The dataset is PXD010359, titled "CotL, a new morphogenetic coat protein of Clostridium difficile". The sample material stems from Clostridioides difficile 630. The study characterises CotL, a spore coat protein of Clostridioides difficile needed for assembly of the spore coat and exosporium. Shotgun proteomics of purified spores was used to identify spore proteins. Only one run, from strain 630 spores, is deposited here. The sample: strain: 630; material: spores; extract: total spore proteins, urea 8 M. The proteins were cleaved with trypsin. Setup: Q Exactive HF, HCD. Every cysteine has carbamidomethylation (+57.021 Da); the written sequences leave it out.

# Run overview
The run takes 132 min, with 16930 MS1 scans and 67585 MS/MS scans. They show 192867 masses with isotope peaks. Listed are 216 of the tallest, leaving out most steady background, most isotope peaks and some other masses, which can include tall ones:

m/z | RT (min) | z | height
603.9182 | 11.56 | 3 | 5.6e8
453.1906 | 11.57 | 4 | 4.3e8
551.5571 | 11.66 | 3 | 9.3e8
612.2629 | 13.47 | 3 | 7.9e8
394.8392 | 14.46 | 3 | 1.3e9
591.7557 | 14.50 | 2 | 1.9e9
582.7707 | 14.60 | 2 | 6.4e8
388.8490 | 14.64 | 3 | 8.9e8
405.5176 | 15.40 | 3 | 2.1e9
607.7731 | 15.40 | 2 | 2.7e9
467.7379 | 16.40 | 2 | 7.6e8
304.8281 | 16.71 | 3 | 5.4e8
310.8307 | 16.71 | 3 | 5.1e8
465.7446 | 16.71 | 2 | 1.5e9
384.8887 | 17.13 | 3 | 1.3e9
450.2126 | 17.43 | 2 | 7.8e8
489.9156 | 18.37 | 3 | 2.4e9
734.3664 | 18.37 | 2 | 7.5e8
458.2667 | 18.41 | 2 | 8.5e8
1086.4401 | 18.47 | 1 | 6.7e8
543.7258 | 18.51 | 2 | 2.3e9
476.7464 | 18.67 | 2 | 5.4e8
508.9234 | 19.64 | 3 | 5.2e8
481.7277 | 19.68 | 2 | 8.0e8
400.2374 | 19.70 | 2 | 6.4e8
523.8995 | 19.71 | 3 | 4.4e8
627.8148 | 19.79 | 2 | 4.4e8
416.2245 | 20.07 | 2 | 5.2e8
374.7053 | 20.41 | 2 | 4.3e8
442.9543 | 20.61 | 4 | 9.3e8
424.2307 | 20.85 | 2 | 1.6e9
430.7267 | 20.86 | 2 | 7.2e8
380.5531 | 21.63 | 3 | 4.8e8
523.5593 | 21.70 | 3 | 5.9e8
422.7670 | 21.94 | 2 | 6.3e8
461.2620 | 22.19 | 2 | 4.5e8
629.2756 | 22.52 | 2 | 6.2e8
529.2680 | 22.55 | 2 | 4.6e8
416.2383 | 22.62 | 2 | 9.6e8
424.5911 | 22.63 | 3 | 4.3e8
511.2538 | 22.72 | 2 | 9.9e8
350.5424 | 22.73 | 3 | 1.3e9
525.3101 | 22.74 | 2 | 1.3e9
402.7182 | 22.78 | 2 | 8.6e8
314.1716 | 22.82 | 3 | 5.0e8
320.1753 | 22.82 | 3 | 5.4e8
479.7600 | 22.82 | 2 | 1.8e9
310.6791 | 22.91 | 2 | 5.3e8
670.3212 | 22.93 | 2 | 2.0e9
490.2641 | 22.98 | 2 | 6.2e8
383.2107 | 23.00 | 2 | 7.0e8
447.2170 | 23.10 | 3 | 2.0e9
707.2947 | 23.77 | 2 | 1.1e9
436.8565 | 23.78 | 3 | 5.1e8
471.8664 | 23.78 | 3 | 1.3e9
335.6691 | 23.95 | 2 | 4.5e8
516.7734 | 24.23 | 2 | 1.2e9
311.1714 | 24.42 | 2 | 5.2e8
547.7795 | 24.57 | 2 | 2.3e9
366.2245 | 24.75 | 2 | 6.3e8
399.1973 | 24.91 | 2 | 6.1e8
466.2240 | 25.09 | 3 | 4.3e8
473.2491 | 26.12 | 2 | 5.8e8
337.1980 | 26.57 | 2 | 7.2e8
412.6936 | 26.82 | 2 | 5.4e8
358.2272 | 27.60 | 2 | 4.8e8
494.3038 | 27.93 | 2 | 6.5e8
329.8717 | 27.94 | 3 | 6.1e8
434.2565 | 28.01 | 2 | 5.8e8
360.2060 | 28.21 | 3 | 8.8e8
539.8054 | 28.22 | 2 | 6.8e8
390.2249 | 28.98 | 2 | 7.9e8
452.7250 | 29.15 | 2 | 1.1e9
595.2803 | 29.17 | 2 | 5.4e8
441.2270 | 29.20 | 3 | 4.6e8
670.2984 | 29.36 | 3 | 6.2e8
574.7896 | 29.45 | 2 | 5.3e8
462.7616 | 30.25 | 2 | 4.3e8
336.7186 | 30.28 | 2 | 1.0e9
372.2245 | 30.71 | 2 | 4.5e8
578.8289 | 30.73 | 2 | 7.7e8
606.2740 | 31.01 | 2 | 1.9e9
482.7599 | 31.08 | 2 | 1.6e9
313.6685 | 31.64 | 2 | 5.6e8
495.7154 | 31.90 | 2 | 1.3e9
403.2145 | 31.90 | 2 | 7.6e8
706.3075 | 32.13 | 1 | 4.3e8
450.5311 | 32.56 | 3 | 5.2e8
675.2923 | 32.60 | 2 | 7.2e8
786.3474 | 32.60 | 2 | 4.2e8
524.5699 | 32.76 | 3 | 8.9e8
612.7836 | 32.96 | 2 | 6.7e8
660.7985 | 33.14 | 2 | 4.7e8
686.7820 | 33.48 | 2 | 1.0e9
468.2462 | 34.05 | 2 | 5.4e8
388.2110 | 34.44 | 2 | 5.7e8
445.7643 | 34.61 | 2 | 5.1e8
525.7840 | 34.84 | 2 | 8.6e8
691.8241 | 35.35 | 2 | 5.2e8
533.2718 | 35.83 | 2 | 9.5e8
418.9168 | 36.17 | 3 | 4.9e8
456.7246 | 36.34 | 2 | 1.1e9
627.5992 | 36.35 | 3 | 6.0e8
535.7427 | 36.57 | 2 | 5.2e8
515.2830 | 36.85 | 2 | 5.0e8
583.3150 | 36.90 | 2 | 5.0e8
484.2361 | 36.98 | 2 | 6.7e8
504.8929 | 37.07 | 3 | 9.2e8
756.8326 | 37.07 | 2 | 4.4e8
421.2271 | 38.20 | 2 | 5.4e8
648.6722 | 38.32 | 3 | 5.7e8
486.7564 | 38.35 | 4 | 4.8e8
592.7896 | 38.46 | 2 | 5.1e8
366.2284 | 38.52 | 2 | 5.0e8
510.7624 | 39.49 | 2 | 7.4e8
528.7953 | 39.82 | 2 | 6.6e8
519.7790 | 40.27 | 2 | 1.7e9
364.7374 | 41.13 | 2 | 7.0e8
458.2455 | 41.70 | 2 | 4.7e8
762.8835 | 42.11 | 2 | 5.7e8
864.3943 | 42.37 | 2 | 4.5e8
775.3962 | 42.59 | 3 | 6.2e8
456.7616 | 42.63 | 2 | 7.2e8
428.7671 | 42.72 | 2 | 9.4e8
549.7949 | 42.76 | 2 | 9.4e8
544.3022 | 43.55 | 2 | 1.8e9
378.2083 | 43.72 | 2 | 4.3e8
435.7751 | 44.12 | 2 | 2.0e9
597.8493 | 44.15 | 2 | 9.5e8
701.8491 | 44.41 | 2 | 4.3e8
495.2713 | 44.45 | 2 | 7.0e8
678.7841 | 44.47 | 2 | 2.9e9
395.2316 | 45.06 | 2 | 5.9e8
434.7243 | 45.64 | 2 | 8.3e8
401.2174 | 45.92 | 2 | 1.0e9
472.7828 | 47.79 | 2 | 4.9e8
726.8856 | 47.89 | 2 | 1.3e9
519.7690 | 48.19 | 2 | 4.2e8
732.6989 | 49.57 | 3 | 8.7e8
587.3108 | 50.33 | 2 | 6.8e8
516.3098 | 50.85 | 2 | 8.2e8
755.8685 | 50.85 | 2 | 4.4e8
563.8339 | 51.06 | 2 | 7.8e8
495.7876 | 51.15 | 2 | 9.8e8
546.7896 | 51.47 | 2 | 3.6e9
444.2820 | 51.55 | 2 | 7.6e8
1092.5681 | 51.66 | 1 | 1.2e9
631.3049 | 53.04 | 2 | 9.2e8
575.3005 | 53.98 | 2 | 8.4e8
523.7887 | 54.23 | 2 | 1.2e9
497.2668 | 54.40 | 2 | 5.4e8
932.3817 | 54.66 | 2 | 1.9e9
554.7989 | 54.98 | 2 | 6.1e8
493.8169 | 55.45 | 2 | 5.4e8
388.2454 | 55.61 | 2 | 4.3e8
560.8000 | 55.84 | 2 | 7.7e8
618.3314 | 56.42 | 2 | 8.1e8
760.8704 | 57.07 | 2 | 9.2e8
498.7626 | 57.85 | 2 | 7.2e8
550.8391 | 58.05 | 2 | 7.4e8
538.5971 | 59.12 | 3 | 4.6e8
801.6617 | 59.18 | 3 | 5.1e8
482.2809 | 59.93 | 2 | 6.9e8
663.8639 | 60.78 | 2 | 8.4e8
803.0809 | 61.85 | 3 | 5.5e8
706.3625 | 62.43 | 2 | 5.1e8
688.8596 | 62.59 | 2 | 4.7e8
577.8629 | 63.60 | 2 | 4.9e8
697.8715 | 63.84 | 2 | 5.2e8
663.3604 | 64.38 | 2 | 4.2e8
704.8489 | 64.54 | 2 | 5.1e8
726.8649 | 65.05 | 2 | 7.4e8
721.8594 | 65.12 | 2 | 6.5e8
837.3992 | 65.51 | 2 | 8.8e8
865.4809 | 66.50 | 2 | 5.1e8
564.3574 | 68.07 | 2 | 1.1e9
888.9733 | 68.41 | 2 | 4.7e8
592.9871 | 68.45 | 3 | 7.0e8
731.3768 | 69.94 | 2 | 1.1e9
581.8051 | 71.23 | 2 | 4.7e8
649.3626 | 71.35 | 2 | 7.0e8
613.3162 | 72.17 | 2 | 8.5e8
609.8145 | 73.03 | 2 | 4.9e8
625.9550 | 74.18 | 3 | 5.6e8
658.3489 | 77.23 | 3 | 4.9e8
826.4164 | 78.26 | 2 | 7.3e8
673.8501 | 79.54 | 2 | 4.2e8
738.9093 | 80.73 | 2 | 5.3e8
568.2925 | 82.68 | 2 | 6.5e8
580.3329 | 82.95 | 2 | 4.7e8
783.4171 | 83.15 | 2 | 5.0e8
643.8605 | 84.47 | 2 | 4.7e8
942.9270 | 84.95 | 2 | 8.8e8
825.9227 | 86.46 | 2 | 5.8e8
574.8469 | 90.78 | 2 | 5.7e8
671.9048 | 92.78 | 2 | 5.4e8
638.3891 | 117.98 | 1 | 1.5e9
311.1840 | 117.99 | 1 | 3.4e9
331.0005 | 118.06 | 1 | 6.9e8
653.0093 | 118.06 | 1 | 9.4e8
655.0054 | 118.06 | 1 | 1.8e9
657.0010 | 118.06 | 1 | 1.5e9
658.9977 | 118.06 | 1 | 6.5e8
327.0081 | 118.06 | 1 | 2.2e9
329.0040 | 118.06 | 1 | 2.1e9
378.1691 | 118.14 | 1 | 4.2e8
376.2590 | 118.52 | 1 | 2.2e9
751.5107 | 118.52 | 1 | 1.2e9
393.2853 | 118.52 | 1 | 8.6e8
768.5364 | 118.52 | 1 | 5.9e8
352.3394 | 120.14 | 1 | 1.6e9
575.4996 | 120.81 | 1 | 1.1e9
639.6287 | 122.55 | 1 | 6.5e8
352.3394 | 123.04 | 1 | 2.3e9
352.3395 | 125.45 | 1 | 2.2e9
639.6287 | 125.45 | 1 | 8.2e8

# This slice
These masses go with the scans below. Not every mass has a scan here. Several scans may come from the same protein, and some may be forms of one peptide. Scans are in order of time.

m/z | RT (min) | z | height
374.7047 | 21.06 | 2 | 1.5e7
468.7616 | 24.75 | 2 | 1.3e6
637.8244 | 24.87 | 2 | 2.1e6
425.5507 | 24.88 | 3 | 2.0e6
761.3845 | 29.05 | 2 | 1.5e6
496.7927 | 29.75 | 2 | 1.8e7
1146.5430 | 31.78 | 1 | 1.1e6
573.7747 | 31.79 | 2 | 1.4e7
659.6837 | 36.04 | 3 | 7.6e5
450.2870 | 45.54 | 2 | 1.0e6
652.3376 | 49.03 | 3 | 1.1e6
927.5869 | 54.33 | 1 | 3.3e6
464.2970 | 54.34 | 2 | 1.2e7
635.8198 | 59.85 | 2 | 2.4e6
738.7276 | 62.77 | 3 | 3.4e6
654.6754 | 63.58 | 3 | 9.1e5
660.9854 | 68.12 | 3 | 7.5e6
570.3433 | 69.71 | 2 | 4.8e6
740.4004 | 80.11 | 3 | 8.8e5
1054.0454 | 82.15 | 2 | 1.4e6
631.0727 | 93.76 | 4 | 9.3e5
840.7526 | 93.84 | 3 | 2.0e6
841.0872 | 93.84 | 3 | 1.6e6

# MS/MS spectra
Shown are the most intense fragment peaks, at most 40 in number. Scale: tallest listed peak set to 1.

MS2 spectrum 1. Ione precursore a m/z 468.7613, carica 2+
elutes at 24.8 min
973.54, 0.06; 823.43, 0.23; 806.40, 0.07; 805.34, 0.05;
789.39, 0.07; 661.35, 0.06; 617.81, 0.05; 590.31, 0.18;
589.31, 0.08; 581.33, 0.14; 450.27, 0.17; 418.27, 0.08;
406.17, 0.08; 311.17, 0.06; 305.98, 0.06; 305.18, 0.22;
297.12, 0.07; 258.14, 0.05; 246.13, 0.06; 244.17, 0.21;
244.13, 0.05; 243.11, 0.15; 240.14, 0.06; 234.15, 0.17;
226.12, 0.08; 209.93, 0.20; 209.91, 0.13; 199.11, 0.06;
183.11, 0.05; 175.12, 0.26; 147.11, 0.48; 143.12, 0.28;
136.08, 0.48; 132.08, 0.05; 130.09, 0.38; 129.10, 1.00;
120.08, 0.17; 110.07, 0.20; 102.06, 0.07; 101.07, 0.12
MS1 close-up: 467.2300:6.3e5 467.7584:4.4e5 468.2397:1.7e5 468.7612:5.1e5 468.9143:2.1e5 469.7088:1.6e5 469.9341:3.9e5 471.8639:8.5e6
Peak labels: y1 (147.11); y2 (234.15); y3 (305.18); y4 (418.27); y5 (581.33); y7 (823.43); y1-H2O (129.10); y1-NH3 (130.09); y7-NH3 (806.40); internal NQY (406.17); Imm-Q (101.07); Imm-Y (136.08)
Matches:
1) INQYIASK (confidence 0.98)

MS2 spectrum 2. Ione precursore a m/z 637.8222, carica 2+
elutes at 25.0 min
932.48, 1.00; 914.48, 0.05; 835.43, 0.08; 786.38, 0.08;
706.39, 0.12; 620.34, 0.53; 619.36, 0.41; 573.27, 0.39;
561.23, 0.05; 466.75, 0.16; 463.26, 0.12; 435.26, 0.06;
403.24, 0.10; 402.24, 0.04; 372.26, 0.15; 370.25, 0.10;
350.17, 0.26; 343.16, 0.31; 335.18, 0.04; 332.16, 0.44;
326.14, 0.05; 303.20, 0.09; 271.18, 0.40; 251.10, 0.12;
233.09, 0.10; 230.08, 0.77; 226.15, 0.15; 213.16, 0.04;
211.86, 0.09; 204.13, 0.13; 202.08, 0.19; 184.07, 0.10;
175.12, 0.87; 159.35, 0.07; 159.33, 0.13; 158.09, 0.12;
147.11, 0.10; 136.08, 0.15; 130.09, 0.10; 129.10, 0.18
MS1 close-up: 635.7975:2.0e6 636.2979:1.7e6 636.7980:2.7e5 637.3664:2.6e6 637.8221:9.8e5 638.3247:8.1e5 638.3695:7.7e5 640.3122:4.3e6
Peak labels: y1 (147.11); y3 (372.26); y6 (706.39); y7 (835.43); y8 (932.48); y8++ (466.75); b2 (230.08); b3 (343.16); y1-H2O (129.10); y1-NH3 (130.09); y8-H2O (914.48); b3-NH3 (326.14); a2 (202.08); internal PEGYN (561.23); Imm-Y (136.08)
Matches:
1) NDIPEGYNPKK (confidence 0.95)

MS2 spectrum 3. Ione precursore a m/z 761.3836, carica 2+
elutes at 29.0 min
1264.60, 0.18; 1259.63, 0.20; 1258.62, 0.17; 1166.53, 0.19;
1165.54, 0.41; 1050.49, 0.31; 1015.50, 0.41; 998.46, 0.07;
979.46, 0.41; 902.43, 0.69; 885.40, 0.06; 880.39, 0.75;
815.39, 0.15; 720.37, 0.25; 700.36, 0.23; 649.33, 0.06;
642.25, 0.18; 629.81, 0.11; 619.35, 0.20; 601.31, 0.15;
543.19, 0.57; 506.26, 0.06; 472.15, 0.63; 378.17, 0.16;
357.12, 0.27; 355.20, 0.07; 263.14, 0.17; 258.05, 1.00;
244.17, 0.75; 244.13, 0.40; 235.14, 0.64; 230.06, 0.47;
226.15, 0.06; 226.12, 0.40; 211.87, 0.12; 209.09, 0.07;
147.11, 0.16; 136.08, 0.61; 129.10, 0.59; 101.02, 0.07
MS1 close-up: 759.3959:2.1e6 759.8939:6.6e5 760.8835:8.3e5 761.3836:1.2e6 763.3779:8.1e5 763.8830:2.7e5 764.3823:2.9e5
Peak labels: y1 (147.11); y2 (244.17); y6 (700.36); y7 (815.39); y8 (902.43); y9 (1015.50); y11 (1258.62); y11++ (629.81); b2 (263.14); b3 (378.17); b4 (506.26); b5 (619.35); y1-H2O (129.10); y2-H2O (226.15); y3-H2O (355.20); y8-NH3 (885.40); a2 (235.14); Imm-Y (136.08); y11 13C (1259.63)
Matches:
1) YVDKLSDVNNEPK selected as M+1 (confidence 0.99)

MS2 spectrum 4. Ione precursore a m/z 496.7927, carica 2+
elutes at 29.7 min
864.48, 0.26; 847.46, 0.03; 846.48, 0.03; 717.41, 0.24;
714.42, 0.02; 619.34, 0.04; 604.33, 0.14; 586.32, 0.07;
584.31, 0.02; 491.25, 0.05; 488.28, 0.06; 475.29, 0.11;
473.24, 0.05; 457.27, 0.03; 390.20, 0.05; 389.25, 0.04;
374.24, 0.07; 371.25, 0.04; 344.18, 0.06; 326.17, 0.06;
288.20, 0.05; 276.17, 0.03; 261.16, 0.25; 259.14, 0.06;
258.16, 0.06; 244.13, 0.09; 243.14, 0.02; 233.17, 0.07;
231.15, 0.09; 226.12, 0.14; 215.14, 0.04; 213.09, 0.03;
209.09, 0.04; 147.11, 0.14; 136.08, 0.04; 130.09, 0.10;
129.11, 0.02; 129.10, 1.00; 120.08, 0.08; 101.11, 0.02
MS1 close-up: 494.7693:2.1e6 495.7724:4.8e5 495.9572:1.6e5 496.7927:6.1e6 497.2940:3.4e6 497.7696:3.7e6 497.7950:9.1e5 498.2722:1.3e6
Peak labels: y1 (147.11); y2 (261.16); y3 (374.24); y4 (475.29); y5 (604.33); y6 (717.41); y7 (864.48); b2 (276.17); b3 (389.25); b5 (619.34); b7 (846.48); y1-H2O (129.10); y1-NH3 (130.09); y2-NH3 (244.13); y4-H2O (457.27); y5-H2O (586.32); y7-NH3 (847.46); b2-H2O (258.16); b2-NH3 (259.14); b3-H2O (371.25); b6-H2O (714.42); a1 (101.11); prec-NH3++ (488.28); internal TL (215.14); internal IE (243.14); internal IET-H2O (326.17); internal IET (344.18); internal FIE (390.20); internal FIET (491.25); Imm-F (120.08)
Matches:
1) KFIETLNK (confidence 0.99)

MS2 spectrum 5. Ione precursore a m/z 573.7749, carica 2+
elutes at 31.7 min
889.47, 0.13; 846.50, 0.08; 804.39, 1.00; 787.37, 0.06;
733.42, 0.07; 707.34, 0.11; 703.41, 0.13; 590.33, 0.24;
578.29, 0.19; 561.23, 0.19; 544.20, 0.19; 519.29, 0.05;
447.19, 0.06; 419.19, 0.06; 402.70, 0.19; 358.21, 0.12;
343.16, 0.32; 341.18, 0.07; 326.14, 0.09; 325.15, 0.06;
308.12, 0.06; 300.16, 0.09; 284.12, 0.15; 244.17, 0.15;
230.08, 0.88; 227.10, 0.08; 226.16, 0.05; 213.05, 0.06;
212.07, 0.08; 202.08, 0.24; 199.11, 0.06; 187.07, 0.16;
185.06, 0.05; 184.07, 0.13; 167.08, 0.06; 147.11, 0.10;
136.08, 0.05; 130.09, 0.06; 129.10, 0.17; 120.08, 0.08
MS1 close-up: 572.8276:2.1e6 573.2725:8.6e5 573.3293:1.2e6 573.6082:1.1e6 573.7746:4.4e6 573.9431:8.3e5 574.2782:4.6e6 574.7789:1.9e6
Relative to scan 2, this peptide measures about 128.09 Da lighter. Recurring here: that scan's b2, b3 and y1. Moved by the same mass, divided by the ion's charge: that scan's y3 to 244.17 (y2 here), y6 to 578.29 (y5 here), y7 to 707.34 (y6 here), y8 to 804.39 (y7 here), y8++ to 402.70 (y7++ here).
Peak labels: y1 (147.11); y2 (244.17); y3 (358.21); y5 (578.29); y6 (707.34); y7 (804.39); y7++ (402.70); b2 (230.08); b3 (343.16); y1-H2O (129.10); y1-NH3 (130.09); y2-H2O (226.16); y3-NH3 (341.18); y7-NH3 (787.37); b2-H2O (212.07); b2-NH3 (213.05); b3-H2O (325.15); b3-NH3 (326.14); a2 (202.08); internal EG (187.07); internal PE-CO (199.11); internal PE (227.10); internal PEG (284.12); internal PEGY (447.19); internal PEGYN (561.23); Imm-Y (136.08)
Matches:
1) NDIPEGYNPK (confidence 0.99)

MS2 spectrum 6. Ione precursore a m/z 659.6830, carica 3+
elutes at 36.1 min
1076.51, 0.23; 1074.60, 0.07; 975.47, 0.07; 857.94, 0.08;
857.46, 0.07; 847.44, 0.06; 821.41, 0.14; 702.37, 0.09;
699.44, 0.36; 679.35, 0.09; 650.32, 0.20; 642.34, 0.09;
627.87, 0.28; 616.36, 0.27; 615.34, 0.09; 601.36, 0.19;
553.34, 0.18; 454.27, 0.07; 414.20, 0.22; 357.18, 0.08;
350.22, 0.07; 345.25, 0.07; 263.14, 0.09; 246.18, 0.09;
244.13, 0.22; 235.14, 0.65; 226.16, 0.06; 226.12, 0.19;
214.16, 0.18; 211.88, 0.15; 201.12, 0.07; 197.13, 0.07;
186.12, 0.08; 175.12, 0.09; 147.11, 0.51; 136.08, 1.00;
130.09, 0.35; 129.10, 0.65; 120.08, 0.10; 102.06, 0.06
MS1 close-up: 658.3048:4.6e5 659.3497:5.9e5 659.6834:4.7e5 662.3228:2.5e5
Peak labels: y1 (147.11); y2 (246.18); y3 (345.25); y6 (699.44); y6++ (350.22); y12++ (679.35); y15++ (857.46); b2 (263.14); b7 (821.41); y1-H2O (129.10); y1-NH3 (130.09); a2 (235.14); internal LS (201.12); internal PK (226.16); internal DK (244.13); internal PKEV (454.27); internal PKEVV (553.34); Imm-E (102.06); Imm-Y (136.08)
Matches:
1) YVDKLSDVNNEPKEVVK selected as M+1 (confidence 0.90)

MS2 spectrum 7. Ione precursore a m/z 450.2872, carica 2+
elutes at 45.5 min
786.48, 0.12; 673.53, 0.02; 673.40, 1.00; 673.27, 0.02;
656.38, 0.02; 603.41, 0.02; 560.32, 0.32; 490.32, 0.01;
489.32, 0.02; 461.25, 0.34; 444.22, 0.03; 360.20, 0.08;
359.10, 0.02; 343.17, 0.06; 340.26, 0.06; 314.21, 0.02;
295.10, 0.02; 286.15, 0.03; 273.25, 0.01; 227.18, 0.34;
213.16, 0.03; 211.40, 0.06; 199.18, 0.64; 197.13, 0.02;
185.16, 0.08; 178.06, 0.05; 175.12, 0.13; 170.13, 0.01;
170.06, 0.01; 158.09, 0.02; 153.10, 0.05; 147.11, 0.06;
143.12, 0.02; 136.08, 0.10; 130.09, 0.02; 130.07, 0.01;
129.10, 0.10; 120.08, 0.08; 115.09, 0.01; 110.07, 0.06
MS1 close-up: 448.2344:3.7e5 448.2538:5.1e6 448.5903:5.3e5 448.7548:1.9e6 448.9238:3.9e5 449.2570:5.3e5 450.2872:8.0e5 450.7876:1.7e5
Peak labels: y1 (175.12); y4 (360.20); y5 (461.25); y6 (560.32); y7 (673.40); y8 (786.48); b2 (227.18); b3 (340.26); y1-NH3 (158.09); y3-NH3 (286.15); y4-NH3 (343.17); y5-NH3 (444.22); a2 (199.18); internal LV-CO (185.16); internal LV (213.16); internal LVT (314.21)
Matches:
1) IILVTGGAR (confidence 0.99)

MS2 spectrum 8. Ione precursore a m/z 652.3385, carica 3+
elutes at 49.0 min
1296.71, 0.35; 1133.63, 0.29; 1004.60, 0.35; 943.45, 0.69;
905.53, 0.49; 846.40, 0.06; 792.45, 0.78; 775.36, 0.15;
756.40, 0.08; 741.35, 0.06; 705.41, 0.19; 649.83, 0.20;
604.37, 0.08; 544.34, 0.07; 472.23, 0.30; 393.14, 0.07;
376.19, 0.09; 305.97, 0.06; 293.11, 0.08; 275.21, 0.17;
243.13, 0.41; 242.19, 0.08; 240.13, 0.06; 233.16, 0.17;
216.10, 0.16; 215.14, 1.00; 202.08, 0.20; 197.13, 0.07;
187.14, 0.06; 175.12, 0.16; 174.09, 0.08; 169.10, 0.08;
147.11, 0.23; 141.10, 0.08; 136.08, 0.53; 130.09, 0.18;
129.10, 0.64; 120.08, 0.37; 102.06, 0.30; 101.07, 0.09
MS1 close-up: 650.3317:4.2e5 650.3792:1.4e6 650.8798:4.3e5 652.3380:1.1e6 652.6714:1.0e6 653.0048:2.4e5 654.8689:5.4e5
Peak labels: y1 (147.11); y2 (275.21); y5 (604.37); y6 (705.41); y7 (792.45); y8 (905.53); y9 (1004.60); y10 (1133.63); y11 (1296.71); y13++ (756.40); b2 (243.13); y1-H2O (129.10); y1-NH3 (130.09); a2 (215.14); internal NS-CO (174.09); internal NS (202.08); internal SQ (216.10); internal LK (242.19); internal YE (293.11); Imm-Q (101.07); Imm-E (102.06); Imm-Y (136.08)
Matches:
1) LENSSQYEVLSTSELKK (confidence 0.99)

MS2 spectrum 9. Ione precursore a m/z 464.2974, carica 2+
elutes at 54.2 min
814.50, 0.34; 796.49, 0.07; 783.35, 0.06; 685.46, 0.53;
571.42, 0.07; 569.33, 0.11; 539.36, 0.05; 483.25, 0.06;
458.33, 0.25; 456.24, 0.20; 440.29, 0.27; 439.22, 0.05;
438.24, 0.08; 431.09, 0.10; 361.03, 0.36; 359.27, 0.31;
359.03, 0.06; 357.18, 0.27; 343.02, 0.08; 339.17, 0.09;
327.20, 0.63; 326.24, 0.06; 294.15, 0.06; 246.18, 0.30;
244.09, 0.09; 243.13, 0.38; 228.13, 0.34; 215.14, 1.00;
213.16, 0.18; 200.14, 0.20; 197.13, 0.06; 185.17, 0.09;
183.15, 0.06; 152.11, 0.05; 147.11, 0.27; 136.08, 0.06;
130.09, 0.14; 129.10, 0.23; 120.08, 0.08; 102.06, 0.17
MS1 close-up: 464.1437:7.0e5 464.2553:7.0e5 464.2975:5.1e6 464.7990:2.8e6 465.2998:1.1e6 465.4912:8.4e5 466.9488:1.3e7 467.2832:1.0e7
Peak labels: y1 (147.11); y2 (246.18); y3 (359.27); y4 (458.33); y5 (571.42); y6 (685.46); y7 (814.50); b2 (243.13); b3 (357.18); b5 (569.33); y1-H2O (129.10); y1-NH3 (130.09); y7-H2O (796.49); b3-H2O (339.17); a2 (215.14); internal IV-CO (185.17); internal NI-CO (200.14); internal IV (213.16); internal NI (228.13); internal EN (244.09); internal IVI (326.24); internal NIV (327.20); internal NIVI (440.29); internal ENIV (456.24); Imm-E (102.06)
Matches:
1) LENIVIVK (confidence 0.99)

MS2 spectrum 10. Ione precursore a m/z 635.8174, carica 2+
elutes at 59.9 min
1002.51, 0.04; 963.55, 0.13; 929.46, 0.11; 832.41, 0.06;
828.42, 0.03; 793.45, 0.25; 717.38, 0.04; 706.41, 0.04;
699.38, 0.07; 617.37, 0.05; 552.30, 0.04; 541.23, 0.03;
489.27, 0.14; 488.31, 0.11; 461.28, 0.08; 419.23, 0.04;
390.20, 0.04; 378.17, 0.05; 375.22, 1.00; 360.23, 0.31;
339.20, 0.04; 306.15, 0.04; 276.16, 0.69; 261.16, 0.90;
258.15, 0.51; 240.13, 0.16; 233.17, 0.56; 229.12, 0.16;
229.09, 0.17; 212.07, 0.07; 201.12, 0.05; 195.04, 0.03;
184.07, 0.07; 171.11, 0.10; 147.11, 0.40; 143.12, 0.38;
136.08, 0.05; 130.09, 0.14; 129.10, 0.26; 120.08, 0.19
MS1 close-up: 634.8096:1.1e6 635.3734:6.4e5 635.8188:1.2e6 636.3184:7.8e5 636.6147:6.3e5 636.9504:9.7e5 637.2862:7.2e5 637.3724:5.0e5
Peak labels: y1 (147.11); y2 (276.16); y4 (552.30); y5 (699.38); y6 (828.42); y7 (929.46); b2 (229.09); y1-H2O (129.10); y1-NH3 (130.09); y2-H2O (258.15); b2-NH3 (212.07); internal TEF (378.17); internal TEFY (541.23); Imm-F (120.08); Imm-Y (136.08)
Matches:
1) NNITEFYIEK (confidence 0.99)

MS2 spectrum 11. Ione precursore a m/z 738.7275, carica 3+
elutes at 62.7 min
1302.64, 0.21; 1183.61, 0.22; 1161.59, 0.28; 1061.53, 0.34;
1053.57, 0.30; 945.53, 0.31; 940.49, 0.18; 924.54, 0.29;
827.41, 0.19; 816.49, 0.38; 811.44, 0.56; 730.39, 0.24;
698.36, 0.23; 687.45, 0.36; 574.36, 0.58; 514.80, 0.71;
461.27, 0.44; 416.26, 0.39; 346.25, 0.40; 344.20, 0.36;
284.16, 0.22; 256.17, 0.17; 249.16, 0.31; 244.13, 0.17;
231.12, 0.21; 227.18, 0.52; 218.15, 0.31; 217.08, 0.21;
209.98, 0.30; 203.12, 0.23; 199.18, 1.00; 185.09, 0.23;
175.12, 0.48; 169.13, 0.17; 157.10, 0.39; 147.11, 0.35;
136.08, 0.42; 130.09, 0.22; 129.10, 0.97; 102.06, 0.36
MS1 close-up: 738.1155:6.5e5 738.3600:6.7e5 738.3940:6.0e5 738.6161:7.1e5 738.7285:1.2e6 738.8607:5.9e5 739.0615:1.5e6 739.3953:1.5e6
Peak labels: y1 (147.11); y2 (218.15); y3 (346.25); y4 (461.27); y5 (574.36); y6 (687.45); y7 (816.49); y8 (945.53); y10 (1161.59); b2 (227.18); b7 (811.44); b8 (924.54); b9 (1053.57); y1-H2O (129.10); y1-NH3 (130.09); a2 (199.18); internal ES (217.08); internal DK (244.13); Imm-E (102.06); Imm-Y (136.08)
Matches:
1) IILNHGYIESEEEIIDKAK (confidence 0.99)

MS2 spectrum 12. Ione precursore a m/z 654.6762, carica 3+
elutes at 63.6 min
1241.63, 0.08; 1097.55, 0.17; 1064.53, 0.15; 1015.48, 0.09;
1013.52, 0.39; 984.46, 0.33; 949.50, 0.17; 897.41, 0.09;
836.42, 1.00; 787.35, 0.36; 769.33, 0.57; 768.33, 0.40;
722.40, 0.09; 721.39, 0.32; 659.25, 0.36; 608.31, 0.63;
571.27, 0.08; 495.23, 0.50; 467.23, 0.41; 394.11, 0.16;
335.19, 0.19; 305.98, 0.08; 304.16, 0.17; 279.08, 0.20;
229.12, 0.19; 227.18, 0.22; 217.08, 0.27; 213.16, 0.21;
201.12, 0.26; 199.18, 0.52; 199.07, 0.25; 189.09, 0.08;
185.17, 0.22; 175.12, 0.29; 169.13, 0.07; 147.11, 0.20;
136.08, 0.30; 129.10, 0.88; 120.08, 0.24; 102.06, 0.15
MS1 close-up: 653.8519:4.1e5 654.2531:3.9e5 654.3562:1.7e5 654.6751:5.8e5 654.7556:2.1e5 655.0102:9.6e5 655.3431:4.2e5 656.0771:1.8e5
Peak labels: y1 (147.11); y3 (335.19); y4 (495.23); y5 (608.31); y6 (721.39); y7 (836.42); y8 (949.50); y9 (1064.53); b2 (227.18); b9 (1013.52); b11 (1241.63); y1-H2O (129.10); b3-H2O++ (169.13); a2 (199.18); internal PSEETD (659.25); Imm-E (102.06)
Matches:
1) ILKPSEETDIDILCSTK (confidence 0.99)

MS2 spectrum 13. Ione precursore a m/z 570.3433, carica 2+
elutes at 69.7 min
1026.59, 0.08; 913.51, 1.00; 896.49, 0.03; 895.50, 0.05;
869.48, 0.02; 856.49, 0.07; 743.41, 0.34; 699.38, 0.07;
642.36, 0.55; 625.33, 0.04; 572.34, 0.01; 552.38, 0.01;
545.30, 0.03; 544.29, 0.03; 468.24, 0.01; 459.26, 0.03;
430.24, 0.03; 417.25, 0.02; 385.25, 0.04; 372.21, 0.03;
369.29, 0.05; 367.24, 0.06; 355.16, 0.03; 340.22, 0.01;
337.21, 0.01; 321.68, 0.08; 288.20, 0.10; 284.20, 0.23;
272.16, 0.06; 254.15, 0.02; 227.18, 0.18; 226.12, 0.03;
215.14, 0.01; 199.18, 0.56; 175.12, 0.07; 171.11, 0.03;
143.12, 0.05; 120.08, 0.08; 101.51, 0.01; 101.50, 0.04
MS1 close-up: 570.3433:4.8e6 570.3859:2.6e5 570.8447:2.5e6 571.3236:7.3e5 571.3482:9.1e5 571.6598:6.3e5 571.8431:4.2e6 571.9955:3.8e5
Peak labels: y1 (175.12); y2 (288.20); y3 (417.25); y4 (545.30); y5 (642.36); y5++ (321.68); y6 (743.41); y6++ (372.21); y7 (856.49); y8 (913.51); y9 (1026.59); b2 (227.18); b3 (284.20); y5-NH3 (625.33); y8-H2O (895.50); y8-NH3 (896.49); a2 (199.18); internal LG-CO (143.12); internal LG (171.11); internal LT (215.14); internal PQ (226.12); internal GLT-H2O (254.15); internal GLT (272.16); internal PQE (355.16); internal LGLT (385.25); internal PQEL (468.24)
Matches:
1) LLGLTPQELR (confidence 0.99)

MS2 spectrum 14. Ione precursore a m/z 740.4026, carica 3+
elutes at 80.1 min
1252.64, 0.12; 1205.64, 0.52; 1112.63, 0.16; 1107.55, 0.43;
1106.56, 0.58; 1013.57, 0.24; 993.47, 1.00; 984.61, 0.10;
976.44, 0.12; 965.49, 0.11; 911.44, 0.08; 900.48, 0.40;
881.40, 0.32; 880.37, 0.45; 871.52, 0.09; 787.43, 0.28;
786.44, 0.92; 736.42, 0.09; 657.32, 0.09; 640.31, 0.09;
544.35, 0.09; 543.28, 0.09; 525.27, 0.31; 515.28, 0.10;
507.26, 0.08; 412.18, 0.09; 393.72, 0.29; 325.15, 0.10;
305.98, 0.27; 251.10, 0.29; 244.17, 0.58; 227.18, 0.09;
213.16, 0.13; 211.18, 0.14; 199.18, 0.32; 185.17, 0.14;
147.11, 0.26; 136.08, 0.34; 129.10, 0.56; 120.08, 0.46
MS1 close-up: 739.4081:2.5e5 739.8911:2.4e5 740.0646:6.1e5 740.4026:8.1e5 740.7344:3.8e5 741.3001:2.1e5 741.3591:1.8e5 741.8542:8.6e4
Peak labels: y1 (147.11); y2 (244.17); y8 (786.44); y8++ (393.72); y9 (900.48); y10 (1013.57); y11 (1112.63); b7 (880.37); b8 (993.47); b9 (1106.56); b10 (1205.64); y1-H2O (129.10); b8-NH3 (976.44); internal IV-CO (185.17); internal LI-CO (199.18); internal IV (213.16); internal LI (227.18); internal PGSTSI (543.28); Imm-Y (136.08)
Matches:
1) KLYMDDNLIVINPGSTSIPK selected as M+1 (confidence 0.90)

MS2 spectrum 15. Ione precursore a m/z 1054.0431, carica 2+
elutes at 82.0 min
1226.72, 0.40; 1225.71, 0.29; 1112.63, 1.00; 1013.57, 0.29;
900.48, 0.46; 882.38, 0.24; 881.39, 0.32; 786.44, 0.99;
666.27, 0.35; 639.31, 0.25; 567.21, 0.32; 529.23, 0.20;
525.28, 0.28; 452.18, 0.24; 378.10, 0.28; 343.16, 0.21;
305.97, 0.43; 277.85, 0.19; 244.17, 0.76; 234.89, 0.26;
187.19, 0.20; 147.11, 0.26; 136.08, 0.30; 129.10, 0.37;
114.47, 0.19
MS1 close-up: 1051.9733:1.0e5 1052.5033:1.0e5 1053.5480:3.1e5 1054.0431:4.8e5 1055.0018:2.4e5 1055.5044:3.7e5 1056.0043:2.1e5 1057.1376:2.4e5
Peak labels: y1 (147.11); y2 (244.17); y8 (786.44); y9 (900.48); y10 (1013.57); y11 (1112.63); y12 (1225.71); y1-H2O (129.10); internal M(ox)DD (378.10); Imm-Y (136.08); y12 13C (1226.72)
Matches:
1) LYM(ox)DDNLIVINPGSTSIPK selected as M+1 (confidence 0.90)

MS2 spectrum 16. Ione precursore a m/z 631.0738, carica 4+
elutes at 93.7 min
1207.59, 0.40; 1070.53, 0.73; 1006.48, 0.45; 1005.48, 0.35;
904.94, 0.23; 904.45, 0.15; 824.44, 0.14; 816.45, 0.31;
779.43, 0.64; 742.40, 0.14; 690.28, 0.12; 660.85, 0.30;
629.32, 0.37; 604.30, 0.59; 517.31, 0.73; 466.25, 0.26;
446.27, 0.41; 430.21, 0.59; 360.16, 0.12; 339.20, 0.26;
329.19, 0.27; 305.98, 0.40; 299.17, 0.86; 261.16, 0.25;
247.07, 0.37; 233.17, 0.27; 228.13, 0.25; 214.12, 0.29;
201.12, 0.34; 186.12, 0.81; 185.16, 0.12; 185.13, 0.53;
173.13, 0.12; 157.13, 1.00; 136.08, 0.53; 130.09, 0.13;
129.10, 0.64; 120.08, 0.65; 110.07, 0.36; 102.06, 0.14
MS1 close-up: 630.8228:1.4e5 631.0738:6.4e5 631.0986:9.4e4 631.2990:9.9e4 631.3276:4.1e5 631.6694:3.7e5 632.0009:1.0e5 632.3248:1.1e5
Peak labels: y3 (329.19); y4 (466.25); y5 (629.32); y6 (742.40); y10 (1070.53); y11 (1207.59); y11++ (604.30); y12++ (660.85); y15++ (824.44); y16++ (904.45); y18++ (1005.48); b2 (185.13); b3 (299.17); a2 (157.13); internal LS-CO (173.13); internal NV-CO (186.12); internal LS (201.12); internal NV (214.12); internal LN (228.13); Imm-H (110.07); Imm-Y (136.08); y16++ 13C (904.94)
Matches:
1) ALNVLSDCDVLLHGGDVLYHGPR selected as M+1 (confidence 0.99)

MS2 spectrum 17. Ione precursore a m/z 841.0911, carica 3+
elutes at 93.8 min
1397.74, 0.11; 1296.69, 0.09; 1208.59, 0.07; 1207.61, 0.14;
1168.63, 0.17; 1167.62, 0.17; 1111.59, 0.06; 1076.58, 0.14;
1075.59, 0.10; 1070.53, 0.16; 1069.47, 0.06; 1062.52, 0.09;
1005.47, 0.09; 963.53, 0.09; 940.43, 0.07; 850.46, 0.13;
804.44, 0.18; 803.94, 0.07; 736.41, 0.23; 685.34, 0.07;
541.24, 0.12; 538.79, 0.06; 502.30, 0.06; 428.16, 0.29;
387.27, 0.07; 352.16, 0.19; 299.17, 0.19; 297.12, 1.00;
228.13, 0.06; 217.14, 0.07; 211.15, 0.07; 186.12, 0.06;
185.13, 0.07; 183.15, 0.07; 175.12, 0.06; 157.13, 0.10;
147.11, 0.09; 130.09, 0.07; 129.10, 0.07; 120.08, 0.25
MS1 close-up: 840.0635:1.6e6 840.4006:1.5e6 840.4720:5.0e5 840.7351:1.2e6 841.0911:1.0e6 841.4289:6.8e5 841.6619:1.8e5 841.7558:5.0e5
Peak labels: y1 (175.12); y10 (1070.53); y11 (1207.61); y18++ (1005.47); b2 (185.13); b3 (299.17); a2 (157.13)
Matches:
1) ALNVLSDCDVLLHGGDVLYHGPR selected as M+1 (confidence 0.85)

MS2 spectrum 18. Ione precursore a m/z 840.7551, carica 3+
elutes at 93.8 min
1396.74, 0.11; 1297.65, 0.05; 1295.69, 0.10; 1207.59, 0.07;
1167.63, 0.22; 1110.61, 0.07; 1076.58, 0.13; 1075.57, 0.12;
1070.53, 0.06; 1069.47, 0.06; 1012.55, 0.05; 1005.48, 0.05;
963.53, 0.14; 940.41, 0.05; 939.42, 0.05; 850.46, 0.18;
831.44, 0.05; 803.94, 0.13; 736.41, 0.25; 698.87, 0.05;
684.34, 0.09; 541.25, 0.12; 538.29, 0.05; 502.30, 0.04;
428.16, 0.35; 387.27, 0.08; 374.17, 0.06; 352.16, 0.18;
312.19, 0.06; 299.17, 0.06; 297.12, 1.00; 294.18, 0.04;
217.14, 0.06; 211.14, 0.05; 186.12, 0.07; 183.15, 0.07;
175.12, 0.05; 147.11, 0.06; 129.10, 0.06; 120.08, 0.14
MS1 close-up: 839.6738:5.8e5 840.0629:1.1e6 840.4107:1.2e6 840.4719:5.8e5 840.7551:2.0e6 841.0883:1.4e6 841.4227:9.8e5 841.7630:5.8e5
Peak labels: y1 (175.12); y10 (1070.53); y11 (1207.59); y18++ (1005.48); b3 (299.17)
Matches:
1) ALNVLSDCDVLLHGGDVLYHGPR (confidence 0.60)

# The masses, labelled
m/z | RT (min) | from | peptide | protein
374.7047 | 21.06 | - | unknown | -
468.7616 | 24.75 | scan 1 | INQYIASK | cobU
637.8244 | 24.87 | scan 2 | NDIPEGYNPKK | Phosphoesterase (Q18AQ0)
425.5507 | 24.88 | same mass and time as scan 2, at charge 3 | NDIPEGYNPKK | Phosphoesterase (Q18AQ0)
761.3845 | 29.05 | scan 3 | YVDKLSDVNNEPK selected as M+1 | eutT
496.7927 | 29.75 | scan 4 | KFIETLNK | Phosphoesterase (Q18AQ0)
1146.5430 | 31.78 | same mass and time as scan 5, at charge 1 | NDIPEGYNPK | Phosphoesterase (Q18AQ0)
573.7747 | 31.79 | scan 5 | NDIPEGYNPK | Phosphoesterase (Q18AQ0)
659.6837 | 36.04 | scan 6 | YVDKLSDVNNEPKEVVK selected as M+1 | eutT
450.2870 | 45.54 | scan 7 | IILVTGGAR | cobU
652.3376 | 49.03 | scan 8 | LENSSQYEVLSTSELKK | Lipoprotein (Q186P2)
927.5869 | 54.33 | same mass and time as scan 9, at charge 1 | LENIVIVK | Phosphoesterase (Q18AQ0)
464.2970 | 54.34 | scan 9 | LENIVIVK | Phosphoesterase (Q18AQ0)
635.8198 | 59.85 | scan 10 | NNITEFYIEK | eutT
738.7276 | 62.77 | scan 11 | IILNHGYIESEEEIIDKAK | Phosphoesterase (Q18AQ0)
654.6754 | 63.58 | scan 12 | ILKPSEETDIDILCSTK | Lipoprotein (Q186P2)
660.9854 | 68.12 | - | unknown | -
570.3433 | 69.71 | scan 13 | LLGLTPQELR | eutT
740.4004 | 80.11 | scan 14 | KLYMDDNLIVINPGSTSIPK selected as M+1 | Phosphoesterase (Q18AQ0)
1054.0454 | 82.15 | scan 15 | LYM(ox)DDNLIVINPGSTSIPK selected as M+1 | Phosphoesterase (Q18AQ0)
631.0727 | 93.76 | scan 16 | ALNVLSDCDVLLHGGDVLYHGPR selected as M+1 | Phosphoesterase (Q18AQ0)
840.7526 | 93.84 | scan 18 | ALNVLSDCDVLLHGGDVLYHGPR (uncertain) | Phosphoesterase (Q18AQ0), if the peptide is right
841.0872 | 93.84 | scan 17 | ALNVLSDCDVLLHGGDVLYHGPR selected as M+1 | Phosphoesterase (Q18AQ0)

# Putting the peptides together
- Scans 1 and 7: 2 peptides of Adenosylcobinamide kinase (cobU, Q180T7). These scans cover residues 4-12 and 162-169 of its 186 residues.
- Scans 2, 4, 5, 9, 11, 14, 15, 16 and 17: 8 peptides of Phosphoesterase (CD630_10480, Q18AQ0). These scans cover residues 19-67, 97-115 and 131-150 of its 189 residues. Scan 18 may belong here too.
- Scans 3, 6, 10 and 13: 4 peptides of Ethanolamine corrinoid cobalamin adenosyltransferase (eutT, Q187M9). These scans cover residues 18-27, 48-64 and 162-171 of its 253 residues.
- Scans 8 and 12: 2 peptides of Lipoprotein (CD630_16870, Q186P2). These scans cover residues 167-183 and 232-248 of its 281 residues.